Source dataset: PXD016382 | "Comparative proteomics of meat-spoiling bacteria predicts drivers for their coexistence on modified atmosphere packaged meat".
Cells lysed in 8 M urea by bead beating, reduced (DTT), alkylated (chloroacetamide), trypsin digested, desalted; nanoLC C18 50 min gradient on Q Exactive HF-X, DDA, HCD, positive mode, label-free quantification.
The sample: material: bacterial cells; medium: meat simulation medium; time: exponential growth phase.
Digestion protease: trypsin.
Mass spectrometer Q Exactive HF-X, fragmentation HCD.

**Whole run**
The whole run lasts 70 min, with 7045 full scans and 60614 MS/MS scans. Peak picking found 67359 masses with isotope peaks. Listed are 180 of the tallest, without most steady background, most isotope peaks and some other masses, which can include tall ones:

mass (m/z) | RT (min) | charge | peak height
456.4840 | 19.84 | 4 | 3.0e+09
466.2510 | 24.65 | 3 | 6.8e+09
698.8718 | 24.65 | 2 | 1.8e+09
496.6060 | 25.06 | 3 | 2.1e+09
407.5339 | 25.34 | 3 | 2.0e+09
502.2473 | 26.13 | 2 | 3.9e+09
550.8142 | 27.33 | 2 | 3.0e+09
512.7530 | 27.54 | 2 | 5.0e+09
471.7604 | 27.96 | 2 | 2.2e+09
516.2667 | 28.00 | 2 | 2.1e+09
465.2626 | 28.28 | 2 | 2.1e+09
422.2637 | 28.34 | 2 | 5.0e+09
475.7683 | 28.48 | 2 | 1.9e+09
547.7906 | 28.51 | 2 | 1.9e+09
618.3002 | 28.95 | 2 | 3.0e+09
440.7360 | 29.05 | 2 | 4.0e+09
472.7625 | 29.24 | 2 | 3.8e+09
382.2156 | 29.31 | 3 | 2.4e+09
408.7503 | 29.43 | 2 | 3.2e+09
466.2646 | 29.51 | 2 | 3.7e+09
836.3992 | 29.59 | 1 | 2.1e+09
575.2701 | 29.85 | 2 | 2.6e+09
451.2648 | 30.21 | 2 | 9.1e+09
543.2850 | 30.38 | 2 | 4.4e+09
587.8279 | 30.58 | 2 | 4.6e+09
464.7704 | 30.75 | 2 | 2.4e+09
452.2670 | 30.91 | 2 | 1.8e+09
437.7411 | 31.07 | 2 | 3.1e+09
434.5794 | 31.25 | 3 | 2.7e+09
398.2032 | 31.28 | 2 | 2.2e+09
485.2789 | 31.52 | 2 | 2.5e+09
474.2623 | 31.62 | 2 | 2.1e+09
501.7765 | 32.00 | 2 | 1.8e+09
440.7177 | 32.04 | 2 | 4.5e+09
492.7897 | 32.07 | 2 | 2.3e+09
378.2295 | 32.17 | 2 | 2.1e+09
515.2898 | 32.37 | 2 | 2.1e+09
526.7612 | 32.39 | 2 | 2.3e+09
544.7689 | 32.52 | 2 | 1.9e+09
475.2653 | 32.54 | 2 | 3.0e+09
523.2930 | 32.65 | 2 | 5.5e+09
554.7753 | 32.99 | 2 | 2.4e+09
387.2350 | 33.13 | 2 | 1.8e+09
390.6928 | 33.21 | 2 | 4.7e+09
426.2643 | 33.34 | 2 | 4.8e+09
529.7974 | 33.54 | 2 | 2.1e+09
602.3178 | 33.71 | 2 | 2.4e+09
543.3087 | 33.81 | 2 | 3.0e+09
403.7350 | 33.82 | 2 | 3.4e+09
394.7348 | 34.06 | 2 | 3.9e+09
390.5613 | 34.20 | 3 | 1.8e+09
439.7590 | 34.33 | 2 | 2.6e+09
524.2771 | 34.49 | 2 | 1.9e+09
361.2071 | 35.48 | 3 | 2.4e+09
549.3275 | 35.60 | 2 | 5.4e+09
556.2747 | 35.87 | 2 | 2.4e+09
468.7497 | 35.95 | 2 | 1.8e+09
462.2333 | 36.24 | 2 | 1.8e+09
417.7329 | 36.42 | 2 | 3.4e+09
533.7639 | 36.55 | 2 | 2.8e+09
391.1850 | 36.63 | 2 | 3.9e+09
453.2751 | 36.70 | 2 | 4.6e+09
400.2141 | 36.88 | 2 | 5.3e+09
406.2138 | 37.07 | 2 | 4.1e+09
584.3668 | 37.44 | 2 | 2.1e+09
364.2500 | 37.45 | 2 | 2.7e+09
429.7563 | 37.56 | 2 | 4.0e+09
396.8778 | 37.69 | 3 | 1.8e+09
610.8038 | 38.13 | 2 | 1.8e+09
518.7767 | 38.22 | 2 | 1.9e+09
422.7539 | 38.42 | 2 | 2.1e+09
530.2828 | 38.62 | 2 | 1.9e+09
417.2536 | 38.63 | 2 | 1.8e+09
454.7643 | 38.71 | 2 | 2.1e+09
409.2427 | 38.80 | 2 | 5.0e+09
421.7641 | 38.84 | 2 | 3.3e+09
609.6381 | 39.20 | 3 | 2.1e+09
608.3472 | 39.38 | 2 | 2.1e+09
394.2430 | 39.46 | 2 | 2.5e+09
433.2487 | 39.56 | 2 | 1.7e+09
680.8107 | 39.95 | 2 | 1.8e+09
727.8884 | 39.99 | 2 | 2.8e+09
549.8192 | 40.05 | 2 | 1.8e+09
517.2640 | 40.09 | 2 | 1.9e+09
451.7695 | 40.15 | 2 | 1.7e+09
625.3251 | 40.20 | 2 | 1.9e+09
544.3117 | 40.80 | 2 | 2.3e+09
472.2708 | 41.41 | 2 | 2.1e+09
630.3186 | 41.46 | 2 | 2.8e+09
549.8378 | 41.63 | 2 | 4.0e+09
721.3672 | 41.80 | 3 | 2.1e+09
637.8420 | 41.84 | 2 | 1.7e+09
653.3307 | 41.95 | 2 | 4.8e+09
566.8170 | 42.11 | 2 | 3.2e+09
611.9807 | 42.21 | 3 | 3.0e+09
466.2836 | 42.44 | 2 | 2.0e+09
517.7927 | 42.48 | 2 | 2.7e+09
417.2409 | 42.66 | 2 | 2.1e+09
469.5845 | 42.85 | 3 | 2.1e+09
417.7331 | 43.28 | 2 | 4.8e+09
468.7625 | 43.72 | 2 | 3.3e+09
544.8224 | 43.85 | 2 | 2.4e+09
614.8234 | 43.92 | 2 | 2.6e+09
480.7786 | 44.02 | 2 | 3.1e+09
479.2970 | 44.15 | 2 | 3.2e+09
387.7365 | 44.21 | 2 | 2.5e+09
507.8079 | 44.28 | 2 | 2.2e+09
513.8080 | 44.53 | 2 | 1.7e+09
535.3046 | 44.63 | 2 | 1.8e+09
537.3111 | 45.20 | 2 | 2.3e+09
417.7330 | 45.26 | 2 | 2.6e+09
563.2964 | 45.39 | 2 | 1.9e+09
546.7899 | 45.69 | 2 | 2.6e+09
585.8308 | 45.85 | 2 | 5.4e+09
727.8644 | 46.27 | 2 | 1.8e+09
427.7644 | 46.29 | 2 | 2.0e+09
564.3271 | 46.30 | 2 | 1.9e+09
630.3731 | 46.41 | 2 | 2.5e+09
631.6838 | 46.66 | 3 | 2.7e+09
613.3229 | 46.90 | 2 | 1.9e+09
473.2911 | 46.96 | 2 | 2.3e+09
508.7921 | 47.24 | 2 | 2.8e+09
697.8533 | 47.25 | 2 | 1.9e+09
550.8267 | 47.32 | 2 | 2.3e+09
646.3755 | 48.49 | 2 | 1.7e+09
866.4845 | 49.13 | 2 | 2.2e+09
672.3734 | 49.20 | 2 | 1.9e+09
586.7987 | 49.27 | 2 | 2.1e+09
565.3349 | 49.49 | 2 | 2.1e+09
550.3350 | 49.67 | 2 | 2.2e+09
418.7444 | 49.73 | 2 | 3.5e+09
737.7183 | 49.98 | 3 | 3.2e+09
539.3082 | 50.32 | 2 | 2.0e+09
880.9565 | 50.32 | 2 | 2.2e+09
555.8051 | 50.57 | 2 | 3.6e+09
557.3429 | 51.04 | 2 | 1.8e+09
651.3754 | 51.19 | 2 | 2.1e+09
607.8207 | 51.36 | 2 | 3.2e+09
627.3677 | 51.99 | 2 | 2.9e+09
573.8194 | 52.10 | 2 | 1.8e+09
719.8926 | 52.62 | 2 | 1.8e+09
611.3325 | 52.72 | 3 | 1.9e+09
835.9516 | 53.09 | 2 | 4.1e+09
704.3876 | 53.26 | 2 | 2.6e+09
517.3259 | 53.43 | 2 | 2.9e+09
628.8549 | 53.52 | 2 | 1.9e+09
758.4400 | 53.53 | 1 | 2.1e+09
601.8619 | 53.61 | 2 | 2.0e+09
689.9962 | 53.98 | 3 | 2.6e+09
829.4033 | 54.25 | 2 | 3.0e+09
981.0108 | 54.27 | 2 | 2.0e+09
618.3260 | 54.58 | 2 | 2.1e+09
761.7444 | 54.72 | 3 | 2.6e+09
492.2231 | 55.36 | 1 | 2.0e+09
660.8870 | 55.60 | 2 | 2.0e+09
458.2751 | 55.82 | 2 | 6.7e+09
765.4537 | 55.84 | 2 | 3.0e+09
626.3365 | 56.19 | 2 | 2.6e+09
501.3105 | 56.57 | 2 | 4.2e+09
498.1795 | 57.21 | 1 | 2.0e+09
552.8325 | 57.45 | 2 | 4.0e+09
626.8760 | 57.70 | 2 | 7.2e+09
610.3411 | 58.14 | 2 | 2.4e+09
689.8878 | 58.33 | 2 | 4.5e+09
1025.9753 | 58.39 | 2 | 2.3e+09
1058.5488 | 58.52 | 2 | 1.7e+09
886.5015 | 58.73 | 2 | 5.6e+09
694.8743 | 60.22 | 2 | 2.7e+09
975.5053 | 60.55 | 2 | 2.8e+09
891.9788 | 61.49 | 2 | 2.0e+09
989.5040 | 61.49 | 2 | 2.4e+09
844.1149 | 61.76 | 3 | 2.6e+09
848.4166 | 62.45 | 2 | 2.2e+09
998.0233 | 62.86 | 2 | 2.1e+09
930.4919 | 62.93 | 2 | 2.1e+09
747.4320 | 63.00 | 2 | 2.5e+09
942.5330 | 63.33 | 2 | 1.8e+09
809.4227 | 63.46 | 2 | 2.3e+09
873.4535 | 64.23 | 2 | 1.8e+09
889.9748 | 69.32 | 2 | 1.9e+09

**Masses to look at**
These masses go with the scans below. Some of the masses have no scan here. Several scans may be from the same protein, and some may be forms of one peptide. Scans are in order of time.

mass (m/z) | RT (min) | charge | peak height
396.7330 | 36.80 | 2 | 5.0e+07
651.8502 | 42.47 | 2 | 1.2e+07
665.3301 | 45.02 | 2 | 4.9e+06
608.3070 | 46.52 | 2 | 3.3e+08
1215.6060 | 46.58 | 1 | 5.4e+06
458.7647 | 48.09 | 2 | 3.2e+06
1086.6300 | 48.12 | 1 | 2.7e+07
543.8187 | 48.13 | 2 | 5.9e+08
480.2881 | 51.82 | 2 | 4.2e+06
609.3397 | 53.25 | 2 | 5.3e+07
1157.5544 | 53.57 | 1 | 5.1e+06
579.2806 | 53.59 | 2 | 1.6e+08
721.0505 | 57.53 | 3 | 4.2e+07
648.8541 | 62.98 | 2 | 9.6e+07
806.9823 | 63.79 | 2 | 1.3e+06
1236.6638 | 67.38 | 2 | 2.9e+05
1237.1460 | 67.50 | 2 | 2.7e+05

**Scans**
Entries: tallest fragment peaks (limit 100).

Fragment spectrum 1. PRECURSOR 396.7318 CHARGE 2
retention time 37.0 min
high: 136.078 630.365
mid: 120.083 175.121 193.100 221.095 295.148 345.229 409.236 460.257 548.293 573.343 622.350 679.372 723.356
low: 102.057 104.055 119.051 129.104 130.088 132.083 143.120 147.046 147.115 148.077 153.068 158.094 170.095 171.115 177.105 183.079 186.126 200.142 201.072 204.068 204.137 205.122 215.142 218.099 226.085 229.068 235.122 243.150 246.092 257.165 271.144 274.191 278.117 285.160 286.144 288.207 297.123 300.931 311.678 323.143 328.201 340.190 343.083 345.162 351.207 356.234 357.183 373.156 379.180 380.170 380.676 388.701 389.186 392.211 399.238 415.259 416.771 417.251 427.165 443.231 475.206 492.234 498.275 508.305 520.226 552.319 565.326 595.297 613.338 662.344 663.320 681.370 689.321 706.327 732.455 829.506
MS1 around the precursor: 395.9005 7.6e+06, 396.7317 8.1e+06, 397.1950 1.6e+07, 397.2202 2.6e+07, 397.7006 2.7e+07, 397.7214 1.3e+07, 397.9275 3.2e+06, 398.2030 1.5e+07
Proposed sequence: LGGGVPHR - near certain, 99%
Protein: Fructokinase (C122C_0952, A0A9Q3SY96)
Identified fragments: 175.121 y1 | 409.236 y3 | 508.305 y4 | 565.326 y5 | 622.350 y6 | 311.678 y6^2 | 679.372 y7 | 340.190 y7^2 | 171.115 b2 | 285.160 b4 | 158.094 y1-NH3 | 392.211 y3-NH3 | 662.344 y7-NH3 | 143.120 a2 | 200.142 a3 | 257.165 a4 | 271.144 int(GGGV)

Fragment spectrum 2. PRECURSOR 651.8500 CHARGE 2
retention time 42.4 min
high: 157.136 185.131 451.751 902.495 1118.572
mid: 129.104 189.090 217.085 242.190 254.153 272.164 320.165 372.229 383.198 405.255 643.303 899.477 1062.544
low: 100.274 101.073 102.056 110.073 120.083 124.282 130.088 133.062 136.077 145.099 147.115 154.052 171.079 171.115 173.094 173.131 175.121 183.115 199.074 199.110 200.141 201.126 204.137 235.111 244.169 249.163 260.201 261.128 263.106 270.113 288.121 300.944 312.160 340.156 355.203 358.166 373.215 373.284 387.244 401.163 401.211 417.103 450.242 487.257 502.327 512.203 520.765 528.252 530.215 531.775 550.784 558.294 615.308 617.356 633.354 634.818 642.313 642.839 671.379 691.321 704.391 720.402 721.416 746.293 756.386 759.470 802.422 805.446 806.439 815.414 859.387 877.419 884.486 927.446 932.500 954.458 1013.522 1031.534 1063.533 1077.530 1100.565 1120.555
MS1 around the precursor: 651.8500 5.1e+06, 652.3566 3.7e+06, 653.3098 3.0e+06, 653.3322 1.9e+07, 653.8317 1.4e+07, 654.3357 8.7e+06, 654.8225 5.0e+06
Proposed sequence: AISEPTSDEILK - near certain, 99%
Protein: PadR family transcriptional regulator (KIJ12_04585, A0A9Q3SVC2)
Identified fragments: 147.115 y1 | 260.201 y2 | 373.284 y3 | 502.327 y4 | 617.356 y5 | 704.391 y6 | 805.446 y7 | 902.495 y8 | 451.751 y8^2 | 1031.534 y9 | 1118.572 y10 | 185.131 b2 | 272.164 b3 | 401.211 b4 | 129.104 y1-H2O | 130.088 y1-NH3 | 884.486 y8-H2O | 1013.522 y9-H2O | 1100.565 y10-H2O | 550.784 y10-H2O^2 | 254.153 b3-H2O | 383.198 b4-H2O | 157.136 a2 | 244.169 a3 | 373.215 a4 | 642.839 prec-H2O^2 | 171.079 int(TS-H2O) | 171.115 int(PT-CO) | 173.131 int(IS-CO) | 183.115 int(IS-H2O) | 189.090 int(TS) | 199.074 int(SE-H2O) | 199.110 int(PT) | 201.126 int(IS) | 217.085 int(SE) | 340.156 int(DEI-H2O) | 358.166 int(DEI) | 530.215 int(PTSDE) | 643.303 int(PTSDEI) | 102.056 imm. E
Apparently also in the isolation window: IKYPMLADPAGK, 2+, precursor 652.37. Ions: 204.137 y2 | 242.190 b2 | 372.229 y4 | 405.255 b3 | 487.257 y5 | 558.294 y6 | 633.354 b5 | 671.379 y7 | 802.422 y8 | 899.477 y9 | 932.500 b8 | 1062.544 y10

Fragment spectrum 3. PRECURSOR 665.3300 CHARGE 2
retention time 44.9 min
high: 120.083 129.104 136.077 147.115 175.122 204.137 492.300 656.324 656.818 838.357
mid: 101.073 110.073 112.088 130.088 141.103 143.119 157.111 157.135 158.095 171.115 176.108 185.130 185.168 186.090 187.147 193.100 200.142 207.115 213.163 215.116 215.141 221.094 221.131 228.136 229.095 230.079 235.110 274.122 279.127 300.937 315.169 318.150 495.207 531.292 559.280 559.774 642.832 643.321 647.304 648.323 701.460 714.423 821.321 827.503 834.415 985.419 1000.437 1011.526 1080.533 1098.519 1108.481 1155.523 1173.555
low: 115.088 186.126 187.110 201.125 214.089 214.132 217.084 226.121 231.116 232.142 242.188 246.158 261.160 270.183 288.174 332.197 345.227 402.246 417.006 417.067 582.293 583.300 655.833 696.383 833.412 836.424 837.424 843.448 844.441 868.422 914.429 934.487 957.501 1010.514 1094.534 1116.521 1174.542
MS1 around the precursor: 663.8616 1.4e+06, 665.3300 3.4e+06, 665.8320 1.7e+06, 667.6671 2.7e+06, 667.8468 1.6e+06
Proposed sequence: RGW[Oxidation]SGYDFLGR - very likely, 85%
Protein: Fructokinase (C122C_0952, A0A9Q3SY96)
Identified fragments: 175.122 y1 | 232.142 y2 | 345.227 y3 | 492.300 y4 | 914.429 y8 | 1116.521 y9 | 1173.555 y10 | 214.132 b2 | 838.357 b7 | 985.419 b8 | 1098.519 b9 | 1155.523 b10 | 157.111 y1-H2O | 158.095 y1-NH3 | 215.116 y2-NH3 | 821.321 b7-NH3 | 656.324 prec-H2O^2 | 656.818 prec-NH3^2 | 112.088 imm. R-NH3 | 120.083 imm. F | 136.077 imm. Y

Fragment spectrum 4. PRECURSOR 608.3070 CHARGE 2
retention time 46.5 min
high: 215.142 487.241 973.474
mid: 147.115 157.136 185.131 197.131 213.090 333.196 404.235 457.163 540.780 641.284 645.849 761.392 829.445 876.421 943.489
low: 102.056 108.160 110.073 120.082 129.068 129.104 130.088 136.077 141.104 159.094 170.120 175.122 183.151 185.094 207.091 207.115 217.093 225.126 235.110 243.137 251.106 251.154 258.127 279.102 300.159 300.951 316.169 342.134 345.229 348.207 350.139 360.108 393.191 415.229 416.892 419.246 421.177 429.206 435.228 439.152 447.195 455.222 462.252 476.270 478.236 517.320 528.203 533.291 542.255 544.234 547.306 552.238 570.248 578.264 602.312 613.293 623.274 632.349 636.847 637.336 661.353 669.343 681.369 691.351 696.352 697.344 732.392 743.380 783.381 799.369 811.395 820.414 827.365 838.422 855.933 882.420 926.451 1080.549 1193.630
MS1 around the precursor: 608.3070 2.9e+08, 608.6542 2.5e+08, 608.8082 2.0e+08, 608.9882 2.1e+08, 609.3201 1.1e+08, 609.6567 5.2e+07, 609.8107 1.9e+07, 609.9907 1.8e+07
Proposed sequence: EIPDEDIAWK - near certain, 99%
Protein: Fructokinase (C122C_0952, A0A9Q3SY96)
Identified fragments: 147.115 y1 | 333.196 y2 | 404.235 y3 | 517.320 y4 | 632.349 y5 | 761.392 y6 | 876.421 y7 | 973.474 y8 | 487.241 y8^2 | 243.137 b2 | 455.222 b4 | 129.104 y1-H2O | 130.088 y1-NH3 | 316.169 y2-NH3 | 743.380 y6-H2O | 478.236 y8-H2O^2 | 225.126 b2-H2O | 102.056 a1 | 215.142 a2 | 157.136 int(IA-CO) | 185.094 int(PD-CO) | 185.131 int(IA) | 213.090 int(PD) | 258.127 int(AW) | 300.159 int(DIA) | 342.134 int(PDE) | 360.108 int(DED) | 429.206 int(EDIA) | 457.163 int(PDED) | 570.248 int(PDEDI) | 641.284 int(PDEDIA) | 159.094 imm. W

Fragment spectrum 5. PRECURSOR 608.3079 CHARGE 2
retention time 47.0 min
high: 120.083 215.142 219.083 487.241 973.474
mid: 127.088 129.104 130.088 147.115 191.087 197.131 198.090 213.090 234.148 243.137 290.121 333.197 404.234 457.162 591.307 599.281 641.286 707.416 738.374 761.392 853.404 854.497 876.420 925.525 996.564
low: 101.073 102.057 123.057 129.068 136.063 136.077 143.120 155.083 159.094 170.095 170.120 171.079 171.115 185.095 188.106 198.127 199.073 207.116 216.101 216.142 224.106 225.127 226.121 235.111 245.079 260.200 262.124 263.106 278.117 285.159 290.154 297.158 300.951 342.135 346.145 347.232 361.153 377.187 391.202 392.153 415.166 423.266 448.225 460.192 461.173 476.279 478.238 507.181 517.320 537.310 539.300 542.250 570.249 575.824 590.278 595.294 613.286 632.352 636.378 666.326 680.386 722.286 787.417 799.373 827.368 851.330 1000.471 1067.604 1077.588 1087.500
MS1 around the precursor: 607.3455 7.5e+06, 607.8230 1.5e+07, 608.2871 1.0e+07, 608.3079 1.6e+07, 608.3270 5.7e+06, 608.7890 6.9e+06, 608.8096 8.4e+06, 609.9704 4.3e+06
The same precursor as scan 4 and at about the same time. The peaks in common include that scan's y2, y3, y4, y5, y6, y7, y8 and y8^2.
Proposed sequence: EIPDEDIAWK - near certain, 99%
Protein: Fructokinase (C122C_0952, A0A9Q3SY96)
Identified fragments: 147.115 y1 | 333.197 y2 | 404.234 y3 | 517.320 y4 | 632.352 y5 | 761.392 y6 | 876.420 y7 | 973.474 y8 | 487.241 y8^2 | 243.137 b2 | 129.104 y1-H2O | 130.088 y1-NH3 | 478.238 y8-H2O^2 | 225.127 b2-H2O | 102.057 a1 | 215.142 a2 | 342.135 int(PDE) | 457.162 int(PDED) | 570.249 int(PDEDI) | 641.286 int(PDEDIA) | 159.094 imm. W
Apparently also in the isolation window: QSFDFDEISK, 2+, precursor 608.29. Ions: 216.101 b2 | 234.148 y2 | 347.232 y3 | 476.279 y4 | 591.307 y5 | 738.374 y6 | 853.404 y7 | 1000.471 y8

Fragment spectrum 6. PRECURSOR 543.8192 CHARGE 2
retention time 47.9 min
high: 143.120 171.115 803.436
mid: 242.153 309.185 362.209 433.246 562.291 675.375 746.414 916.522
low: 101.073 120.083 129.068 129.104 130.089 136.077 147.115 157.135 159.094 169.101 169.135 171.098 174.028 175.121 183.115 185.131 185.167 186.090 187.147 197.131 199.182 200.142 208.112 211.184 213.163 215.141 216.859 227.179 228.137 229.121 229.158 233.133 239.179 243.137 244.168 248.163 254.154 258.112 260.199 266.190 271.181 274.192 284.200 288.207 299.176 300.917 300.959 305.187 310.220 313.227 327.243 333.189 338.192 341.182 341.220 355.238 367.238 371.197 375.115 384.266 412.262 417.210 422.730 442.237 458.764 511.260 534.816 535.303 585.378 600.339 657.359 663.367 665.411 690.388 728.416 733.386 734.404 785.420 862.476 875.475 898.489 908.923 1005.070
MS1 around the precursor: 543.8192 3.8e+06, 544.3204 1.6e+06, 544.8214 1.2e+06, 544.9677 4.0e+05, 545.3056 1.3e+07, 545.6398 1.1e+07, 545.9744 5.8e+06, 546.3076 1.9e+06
Proposed sequence: GLLGAIEAGGTK - near certain, 99%
Protein: Fructokinase (C122C_0952, A0A9Q3SY96)
Identified fragments: 147.115 y1 | 248.163 y2 | 305.187 y3 | 362.209 y4 | 433.246 y5 | 562.291 y6 | 675.375 y7 | 338.192 y7^2 | 746.414 y8 | 803.436 y9 | 916.522 y10 | 458.764 y10^2 | 171.115 b2 | 284.200 b3 | 341.220 b4 | 412.262 b5 | 129.104 y1-H2O | 130.089 y1-NH3 | 657.359 y7-H2O | 785.420 y9-H2O | 266.190 b3-H2O | 143.120 a2 | 313.227 a4 | 384.266 a5 | 534.816 prec-H2O^2 | 535.303 prec-NH3^2 | 101.073 int(GA-CO) | 129.068 int(GA) | 157.135 int(AI-CO) | 185.131 int(AI) | 186.090 int(AGG) | 199.182 int(LL-CO) | 215.141 int(IE-CO) | 227.179 int(LL) | 242.153 int(LGA) | 243.137 int(IE) | 258.112 int(EAG) | 355.238 int(LLGA) | 371.197 int(GAIE)

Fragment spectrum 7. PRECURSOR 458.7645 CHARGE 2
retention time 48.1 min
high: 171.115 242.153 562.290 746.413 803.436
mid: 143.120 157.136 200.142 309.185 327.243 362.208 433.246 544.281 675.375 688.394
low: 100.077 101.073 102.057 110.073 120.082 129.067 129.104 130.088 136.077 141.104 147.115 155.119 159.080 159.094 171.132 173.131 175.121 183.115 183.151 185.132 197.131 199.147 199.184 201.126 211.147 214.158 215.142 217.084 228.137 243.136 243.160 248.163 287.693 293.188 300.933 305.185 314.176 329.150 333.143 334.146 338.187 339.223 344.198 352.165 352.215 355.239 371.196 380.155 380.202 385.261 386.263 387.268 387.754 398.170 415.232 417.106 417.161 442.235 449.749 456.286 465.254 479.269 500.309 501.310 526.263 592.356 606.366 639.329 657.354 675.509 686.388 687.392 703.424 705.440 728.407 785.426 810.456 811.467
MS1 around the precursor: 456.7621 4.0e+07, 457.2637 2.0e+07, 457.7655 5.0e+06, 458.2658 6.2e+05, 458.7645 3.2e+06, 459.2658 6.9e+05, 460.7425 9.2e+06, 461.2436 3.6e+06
Compared with scan 6, this peptide measures about 170.11 Da lighter. The peaks in common include that scan's y2, y3, y4, y5, y6, y7, y8 and y9. Moved by the same mass: scan 6's b4 to 171.115 (b2 here), b5 to 242.153 (b3 here).
Proposed sequence: LGAIEAGGTK - near certain, 99%
Protein: Fructokinase (C122C_0952, A0A9Q3SY96)
Identified fragments: 147.115 y1 | 248.163 y2 | 305.185 y3 | 362.208 y4 | 433.246 y5 | 562.290 y6 | 675.375 y7 | 746.413 y8 | 803.436 y9 | 171.115 b2 | 242.153 b3 | 355.239 b4 | 129.104 y1-H2O | 130.088 y1-NH3 | 344.198 y4-H2O | 415.232 y5-H2O | 544.281 y6-H2O | 728.407 y8-H2O | 785.426 y9-H2O | 143.120 a2 | 214.158 a3 | 327.243 a4 | 101.073 int(GA-CO) | 129.067 int(GA) | 157.136 int(AI-CO) | 159.080 int(GT) | 185.132 int(AI) | 215.142 int(IE-CO) | 243.136 int(IE) | 314.176 int(AIE) | 371.196 int(GAIE) | 102.057 imm. E

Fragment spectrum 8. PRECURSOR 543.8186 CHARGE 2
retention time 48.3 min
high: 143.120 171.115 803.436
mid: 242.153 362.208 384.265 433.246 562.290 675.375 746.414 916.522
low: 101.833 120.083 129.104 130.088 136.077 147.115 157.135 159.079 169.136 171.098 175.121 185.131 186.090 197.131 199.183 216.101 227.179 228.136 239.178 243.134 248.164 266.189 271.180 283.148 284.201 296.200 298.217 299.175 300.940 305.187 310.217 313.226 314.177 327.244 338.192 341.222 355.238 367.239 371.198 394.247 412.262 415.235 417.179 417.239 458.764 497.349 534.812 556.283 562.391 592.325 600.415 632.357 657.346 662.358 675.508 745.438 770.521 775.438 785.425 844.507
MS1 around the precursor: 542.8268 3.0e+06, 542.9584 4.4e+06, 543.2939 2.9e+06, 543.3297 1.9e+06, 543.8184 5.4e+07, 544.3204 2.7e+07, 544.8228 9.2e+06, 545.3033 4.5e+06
The same precursor as scan 6 and at about the same time. The peaks in common include scan 6's y5, y6, y7, y7^2, y8, y9, y10 and y10^2.
Proposed sequence: GLLGAIEAGGTK - near certain, 99%
Protein: Fructokinase (C122C_0952, A0A9Q3SY96)
Identified fragments: 147.115 y1 | 248.164 y2 | 305.187 y3 | 362.208 y4 | 433.246 y5 | 562.290 y6 | 675.375 y7 | 338.192 y7^2 | 746.414 y8 | 803.436 y9 | 916.522 y10 | 458.764 y10^2 | 171.115 b2 | 284.201 b3 | 341.222 b4 | 412.262 b5 | 129.104 y1-H2O | 130.088 y1-NH3 | 415.235 y5-H2O | 785.425 y9-H2O | 266.189 b3-H2O | 394.247 b5-H2O | 143.120 a2 | 313.226 a4 | 384.265 a5 | 534.812 prec-H2O^2 | 157.135 int(AI-CO) | 159.079 int(GT) | 185.131 int(AI) | 186.090 int(AGG) | 199.183 int(LL-CO) | 216.101 int(GGT) | 227.179 int(LL) | 242.153 int(LGA) | 314.177 int(AIE) | 355.238 int(LLGA) | 371.198 int(GAIE)

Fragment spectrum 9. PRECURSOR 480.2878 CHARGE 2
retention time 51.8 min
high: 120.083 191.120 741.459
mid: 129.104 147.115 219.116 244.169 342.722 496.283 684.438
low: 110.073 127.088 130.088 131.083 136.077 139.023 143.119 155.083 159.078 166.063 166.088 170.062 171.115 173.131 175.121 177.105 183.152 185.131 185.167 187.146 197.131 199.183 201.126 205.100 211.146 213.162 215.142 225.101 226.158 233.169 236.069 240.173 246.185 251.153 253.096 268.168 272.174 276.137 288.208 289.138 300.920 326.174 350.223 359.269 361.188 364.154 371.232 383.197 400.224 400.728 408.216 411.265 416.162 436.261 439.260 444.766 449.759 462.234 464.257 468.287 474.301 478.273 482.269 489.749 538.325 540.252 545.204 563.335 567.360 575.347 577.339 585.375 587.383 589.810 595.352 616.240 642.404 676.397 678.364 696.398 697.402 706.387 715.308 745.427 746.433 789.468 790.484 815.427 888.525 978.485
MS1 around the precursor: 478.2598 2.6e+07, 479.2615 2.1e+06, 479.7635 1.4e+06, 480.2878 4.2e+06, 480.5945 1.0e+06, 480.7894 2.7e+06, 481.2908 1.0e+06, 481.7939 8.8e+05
Proposed sequence: AFGPIDIVK - near certain, 99%
Protein: Fructokinase (C122C_0952, A0A9Q3SY96)
Identified fragments: 147.115 y1 | 246.185 y2 | 359.269 y3 | 474.301 y4 | 587.383 y5 | 684.438 y6 | 342.722 y6^2 | 741.459 y7 | 371.232 y7^2 | 888.525 y8 | 444.766 y8^2 | 219.116 b2 | 276.137 b3 | 129.104 y1-H2O | 130.088 y1-NH3 | 191.120 a2 | 127.088 int(GP-CO) | 155.083 int(GP) | 177.105 int(FG-CO) | 183.152 int(PI-CO) | 185.167 int(IV-CO) | 205.100 int(FG) | 211.146 int(PI) | 213.162 int(IV) | 268.168 int(GPI) | 326.174 int(PID) | 383.197 int(GPID) | 439.260 int(PIDI) | 120.083 imm. F

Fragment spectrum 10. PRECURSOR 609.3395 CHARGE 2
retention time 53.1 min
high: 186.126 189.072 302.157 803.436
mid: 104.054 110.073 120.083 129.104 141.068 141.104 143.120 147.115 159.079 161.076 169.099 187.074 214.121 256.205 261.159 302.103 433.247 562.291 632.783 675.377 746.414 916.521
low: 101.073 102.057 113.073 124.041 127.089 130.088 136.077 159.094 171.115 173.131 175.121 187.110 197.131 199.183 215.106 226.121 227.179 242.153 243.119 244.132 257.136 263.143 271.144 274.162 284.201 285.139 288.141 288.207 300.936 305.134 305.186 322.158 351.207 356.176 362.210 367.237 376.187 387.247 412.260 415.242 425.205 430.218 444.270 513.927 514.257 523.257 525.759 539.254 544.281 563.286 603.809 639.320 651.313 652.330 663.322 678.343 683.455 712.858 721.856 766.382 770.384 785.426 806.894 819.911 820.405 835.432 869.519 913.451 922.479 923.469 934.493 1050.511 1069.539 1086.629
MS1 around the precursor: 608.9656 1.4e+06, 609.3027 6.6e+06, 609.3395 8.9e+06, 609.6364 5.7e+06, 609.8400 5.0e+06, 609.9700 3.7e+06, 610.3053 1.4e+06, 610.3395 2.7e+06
Against scan 6, this peptide measures about 131.04 Da heavier. Shared peaks include scan 6's y3, y4, y5, y6, y7, y8, y9 and y10. Shifted by that mass: that scan's b2 to 302.157 (b3 here), b3 to 415.242 (b4 here).
Proposed sequence: MGLLGAIEAGGTK - near certain, 99%
Protein: Fructokinase (C122C_0952, A0A9Q3SY96)
Identified fragments: 147.115 y1 | 305.186 y3 | 362.210 y4 | 433.247 y5 | 562.291 y6 | 675.377 y7 | 746.414 y8 | 803.436 y9 | 916.521 y10 | 1086.629 y12 | 189.072 b2 | 302.157 b3 | 415.242 b4 | 785.426 b8 | 129.104 y1-H2O | 130.088 y1-NH3 | 544.281 y6-H2O | 161.076 a2 | 274.162 a3 | 387.247 a4 | 242.153 int(LGA) | 284.201 int(GLL) | 102.057 imm. E | 104.054 imm. M
Apparently also in the isolation window: NVGMVFQHFNLYDNK, 3+, precursor 609.30. Ions: 214.121 b2 | 261.159 y2 | 271.144 b3 | 376.187 y3 | 539.254 y4 | 766.382 y6 | 913.451 b8 | 1050.511 y8

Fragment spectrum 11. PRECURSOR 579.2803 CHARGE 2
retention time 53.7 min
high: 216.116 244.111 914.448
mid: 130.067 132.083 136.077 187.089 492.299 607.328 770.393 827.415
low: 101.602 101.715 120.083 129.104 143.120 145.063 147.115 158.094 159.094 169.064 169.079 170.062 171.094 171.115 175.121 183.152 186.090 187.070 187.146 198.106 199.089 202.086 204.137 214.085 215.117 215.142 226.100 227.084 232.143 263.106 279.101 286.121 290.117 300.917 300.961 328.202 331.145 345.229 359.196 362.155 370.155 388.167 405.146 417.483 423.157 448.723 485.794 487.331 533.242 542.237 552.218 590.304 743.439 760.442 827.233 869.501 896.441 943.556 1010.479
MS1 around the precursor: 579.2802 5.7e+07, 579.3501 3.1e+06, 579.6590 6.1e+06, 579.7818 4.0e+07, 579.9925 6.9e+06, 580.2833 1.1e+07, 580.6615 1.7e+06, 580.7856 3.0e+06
Relative to scan 3, this peptide measures about 172.10 Da lighter. Shared peaks include scan 3's y1, y2, y3, y4 and y8.
Proposed sequence: GWSGYDFLGR - near certain, 99%
Protein: Fructokinase (C122C_0952, A0A9Q3SY96)
Identified fragments: 175.121 y1 | 232.143 y2 | 345.229 y3 | 492.299 y4 | 607.328 y5 | 770.393 y6 | 827.415 y7 | 914.448 y8 | 244.111 b2 | 331.145 b3 | 388.167 b4 | 158.094 y1-NH3 | 215.117 y2-NH3 | 328.202 y3-NH3 | 590.304 y5-NH3 | 896.441 y8-H2O | 448.723 y8-H2O^2 | 226.100 b2-H2O | 370.155 b4-H2O | 216.116 a2 | 143.120 int(LG-CO) | 145.063 int(SG) | 171.115 int(LG) | 263.106 int(DF) | 279.101 int(YD) | 423.157 int(SGYD) | 120.083 imm. F | 136.077 imm. Y | 159.094 imm. W

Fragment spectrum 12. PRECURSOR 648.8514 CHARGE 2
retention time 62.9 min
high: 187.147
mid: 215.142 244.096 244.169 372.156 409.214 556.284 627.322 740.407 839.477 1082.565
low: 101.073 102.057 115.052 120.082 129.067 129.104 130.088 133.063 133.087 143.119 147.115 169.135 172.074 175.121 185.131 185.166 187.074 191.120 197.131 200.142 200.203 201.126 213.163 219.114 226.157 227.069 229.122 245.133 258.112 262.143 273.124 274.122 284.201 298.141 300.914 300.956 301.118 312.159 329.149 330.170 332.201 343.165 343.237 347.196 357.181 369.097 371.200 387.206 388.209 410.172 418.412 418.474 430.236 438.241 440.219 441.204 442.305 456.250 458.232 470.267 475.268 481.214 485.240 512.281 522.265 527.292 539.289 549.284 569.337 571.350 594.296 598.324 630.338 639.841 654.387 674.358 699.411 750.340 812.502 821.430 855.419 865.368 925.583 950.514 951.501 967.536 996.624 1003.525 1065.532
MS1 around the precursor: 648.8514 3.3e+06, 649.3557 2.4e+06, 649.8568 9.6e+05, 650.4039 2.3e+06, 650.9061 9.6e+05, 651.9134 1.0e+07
Proposed sequence: TLDQVIAFFDK - near certain, 99%
Protein: Fructokinase (C122C_0952, A0A9Q3SY96)
Identified fragments: 147.115 y1 | 262.143 y2 | 409.214 y3 | 556.284 y4 | 627.322 y5 | 740.407 y6 | 839.477 y7 | 967.536 y8 | 1082.565 y9 | 598.324 y10^2 | 215.142 b2 | 330.170 b3 | 458.232 b4 | 129.104 y1-H2O | 130.088 y1-NH3 | 950.514 y8-NH3 | 475.268 y8-H2O^2 | 1065.532 y9-NH3 | 197.131 b2-H2O | 312.159 b3-H2O | 440.219 b4-H2O | 441.204 b4-NH3 | 539.289 b5-H2O | 187.147 a2 | 430.236 a4 | 185.131 int(IA) | 185.166 int(VI-CO) | 191.120 int(AF-CO) | 201.126 int(LD-CO) | 213.163 int(VI) | 219.114 int(AF) | 229.122 int(LD) | 244.096 int(DQ) | 284.201 int(VIA) | 332.201 int(IAF) | 343.165 int(DQV) | 357.181 int(LDQ) | 456.250 int(LDQV) | 481.214 int(AFFD) | 101.073 imm. Q | 120.082 imm. F

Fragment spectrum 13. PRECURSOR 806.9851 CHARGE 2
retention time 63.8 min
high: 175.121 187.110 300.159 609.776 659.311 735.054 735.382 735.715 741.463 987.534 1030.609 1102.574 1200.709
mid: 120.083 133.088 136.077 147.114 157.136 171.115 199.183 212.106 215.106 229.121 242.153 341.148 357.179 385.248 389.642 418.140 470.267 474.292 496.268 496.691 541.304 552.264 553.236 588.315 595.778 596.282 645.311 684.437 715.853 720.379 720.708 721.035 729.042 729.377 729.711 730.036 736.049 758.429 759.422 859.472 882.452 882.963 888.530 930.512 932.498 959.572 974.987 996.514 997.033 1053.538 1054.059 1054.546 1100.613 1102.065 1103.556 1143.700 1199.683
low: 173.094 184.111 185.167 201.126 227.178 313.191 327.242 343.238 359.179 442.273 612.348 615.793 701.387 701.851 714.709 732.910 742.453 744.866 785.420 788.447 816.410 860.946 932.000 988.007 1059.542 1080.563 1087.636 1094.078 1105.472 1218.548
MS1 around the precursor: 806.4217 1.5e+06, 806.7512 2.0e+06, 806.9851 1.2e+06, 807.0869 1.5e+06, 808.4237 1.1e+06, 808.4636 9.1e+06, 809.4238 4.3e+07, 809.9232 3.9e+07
Compared with scan 9, the neutral mass is about 653.39 Da heavier. Recurring here: that scan's y1, y4, y6, y7 and y8.
Proposed sequence: IDAIGIAAFGPIDIVK - near certain, 99%
Protein: Fructokinase (C122C_0952, A0A9Q3SY96)
Identified fragments: 147.114 y1 | 474.292 y4 | 684.437 y6 | 741.463 y7 | 888.530 y8 | 959.572 y9 | 1030.609 y10 | 1143.700 y11 | 1200.709 y12 | 229.121 b2 | 300.159 b3 | 470.267 b5 | 201.126 a2 | 442.273 a5 | 242.153 int(AIG) | 313.191 int(GIAA) | 357.179 int(DAIG) | 120.083 imm. F

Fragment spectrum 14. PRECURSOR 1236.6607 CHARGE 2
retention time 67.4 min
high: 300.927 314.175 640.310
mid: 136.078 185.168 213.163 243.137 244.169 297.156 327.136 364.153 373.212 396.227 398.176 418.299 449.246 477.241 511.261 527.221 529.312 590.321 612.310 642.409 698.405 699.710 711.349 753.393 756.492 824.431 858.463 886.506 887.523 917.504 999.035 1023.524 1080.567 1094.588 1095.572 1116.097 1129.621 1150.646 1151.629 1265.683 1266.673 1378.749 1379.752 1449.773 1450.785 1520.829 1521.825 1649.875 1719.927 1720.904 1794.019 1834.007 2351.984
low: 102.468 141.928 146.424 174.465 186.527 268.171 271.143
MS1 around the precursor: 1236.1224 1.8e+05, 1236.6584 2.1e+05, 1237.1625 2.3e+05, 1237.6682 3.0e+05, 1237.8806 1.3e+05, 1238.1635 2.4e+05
Proposed sequence: IEAYYIAQAALDYTMILRPEK - near certain, 99%
Protein: Fructokinase (C122C_0952, A0A9Q3SY96)
Identified fragments: 373.212 y3 | 529.312 y4 | 642.409 y5 | 886.506 y7 | 1150.646 y9 | 1265.683 y10 | 1378.749 y11 | 1449.773 y12 | 1520.829 y13 | 1719.927 y15 | 243.137 b2 | 314.175 b3 | 477.241 b4 | 640.310 b5 | 753.393 b6 | 824.431 b7 | 1023.524 b9 | 449.246 a4 | 612.310 a5 | 271.143 int(AQA) | 364.153 int(EAY) | 398.176 int(AYY) | 511.261 int(AYYI) | 527.221 int(EAYY) | 136.078 imm. Y | 1450.785 y12 iso1 | 1521.825 y13 iso1

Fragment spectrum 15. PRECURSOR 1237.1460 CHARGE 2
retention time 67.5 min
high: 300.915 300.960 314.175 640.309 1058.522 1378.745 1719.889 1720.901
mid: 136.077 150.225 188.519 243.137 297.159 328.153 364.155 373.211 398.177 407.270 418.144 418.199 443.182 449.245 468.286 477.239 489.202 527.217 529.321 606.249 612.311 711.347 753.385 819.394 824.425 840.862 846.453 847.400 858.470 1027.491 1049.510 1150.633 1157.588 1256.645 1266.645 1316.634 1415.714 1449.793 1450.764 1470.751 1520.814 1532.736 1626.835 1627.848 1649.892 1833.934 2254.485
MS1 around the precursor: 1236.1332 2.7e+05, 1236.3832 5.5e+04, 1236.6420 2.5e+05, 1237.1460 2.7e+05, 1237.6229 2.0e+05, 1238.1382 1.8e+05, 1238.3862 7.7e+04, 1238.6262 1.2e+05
Proposed sequence: IEAYYIAQ[Deamidated]AALDYTMILRPEK - toss-up, 40%
Protein: Fructokinase (C122C_0952, A0A9Q3SY96), if the peptide is right
Identified fragments: 373.211 y3 | 529.321 y4 | 1150.633 y9 | 1378.745 y11 | 1449.793 y12 | 1520.814 y13 | 1649.892 y14 | 1720.901 y15 | 243.137 b2 | 314.175 b3 | 477.239 b4 | 640.309 b5 | 753.385 b6 | 824.425 b7 | 449.245 a4 | 612.311 a5 | 364.155 int(EAY) | 398.177 int(AYY) | 527.217 int(EAYY) | 136.077 imm. Y

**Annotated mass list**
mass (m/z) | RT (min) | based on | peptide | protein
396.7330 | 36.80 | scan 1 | LGGGVPHR | Fructokinase (A0A9Q3SY96)
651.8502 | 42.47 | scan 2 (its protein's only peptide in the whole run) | AISEPTSDEILK | PadR family transcriptional regulator (A0A9Q3SVC2) (rests on one peptide)
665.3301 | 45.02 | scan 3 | RGW[Oxidation]SGYDFLGR | Fructokinase (A0A9Q3SY96)
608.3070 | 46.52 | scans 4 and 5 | EIPDEDIAWK | Fructokinase (A0A9Q3SY96)
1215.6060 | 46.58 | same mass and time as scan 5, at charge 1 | EIPDEDIAWK | Fructokinase (A0A9Q3SY96)
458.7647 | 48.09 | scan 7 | LGAIEAGGTK | Fructokinase (A0A9Q3SY96)
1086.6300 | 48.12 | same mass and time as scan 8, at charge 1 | GLLGAIEAGGTK | Fructokinase (A0A9Q3SY96)
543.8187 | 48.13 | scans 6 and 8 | GLLGAIEAGGTK | Fructokinase (A0A9Q3SY96)
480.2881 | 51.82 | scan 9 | AFGPIDIVK | Fructokinase (A0A9Q3SY96)
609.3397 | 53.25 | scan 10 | MGLLGAIEAGGTK | Fructokinase (A0A9Q3SY96)
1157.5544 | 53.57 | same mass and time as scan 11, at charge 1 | GWSGYDFLGR | Fructokinase (A0A9Q3SY96)
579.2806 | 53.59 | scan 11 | GWSGYDFLGR | Fructokinase (A0A9Q3SY96)
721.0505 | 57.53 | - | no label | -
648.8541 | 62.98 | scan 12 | TLDQVIAFFDK | Fructokinase (A0A9Q3SY96)
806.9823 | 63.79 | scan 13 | IDAIGIAAFGPIDIVK | Fructokinase (A0A9Q3SY96)
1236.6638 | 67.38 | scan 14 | IEAYYIAQAALDYTMILRPEK | Fructokinase (A0A9Q3SY96)
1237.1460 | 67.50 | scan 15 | IEAYYIAQ[Deamidated]AALDYTMILRPEK (only a guess) | Fructokinase (A0A9Q3SY96), if the peptide is right

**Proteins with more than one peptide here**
- Scans 1, 3, 4, 5, 6, 7, 8, 9, 10, 11, 12, 13 and 14: 11 peptides of Fructokinase (C122C_0952, A0A9Q3SY96). These scans cover residues 1-13, 39-49, 53-68, 82-92, 198-228 and 231-238 of its 288 residues. Scan 15 may belong here too.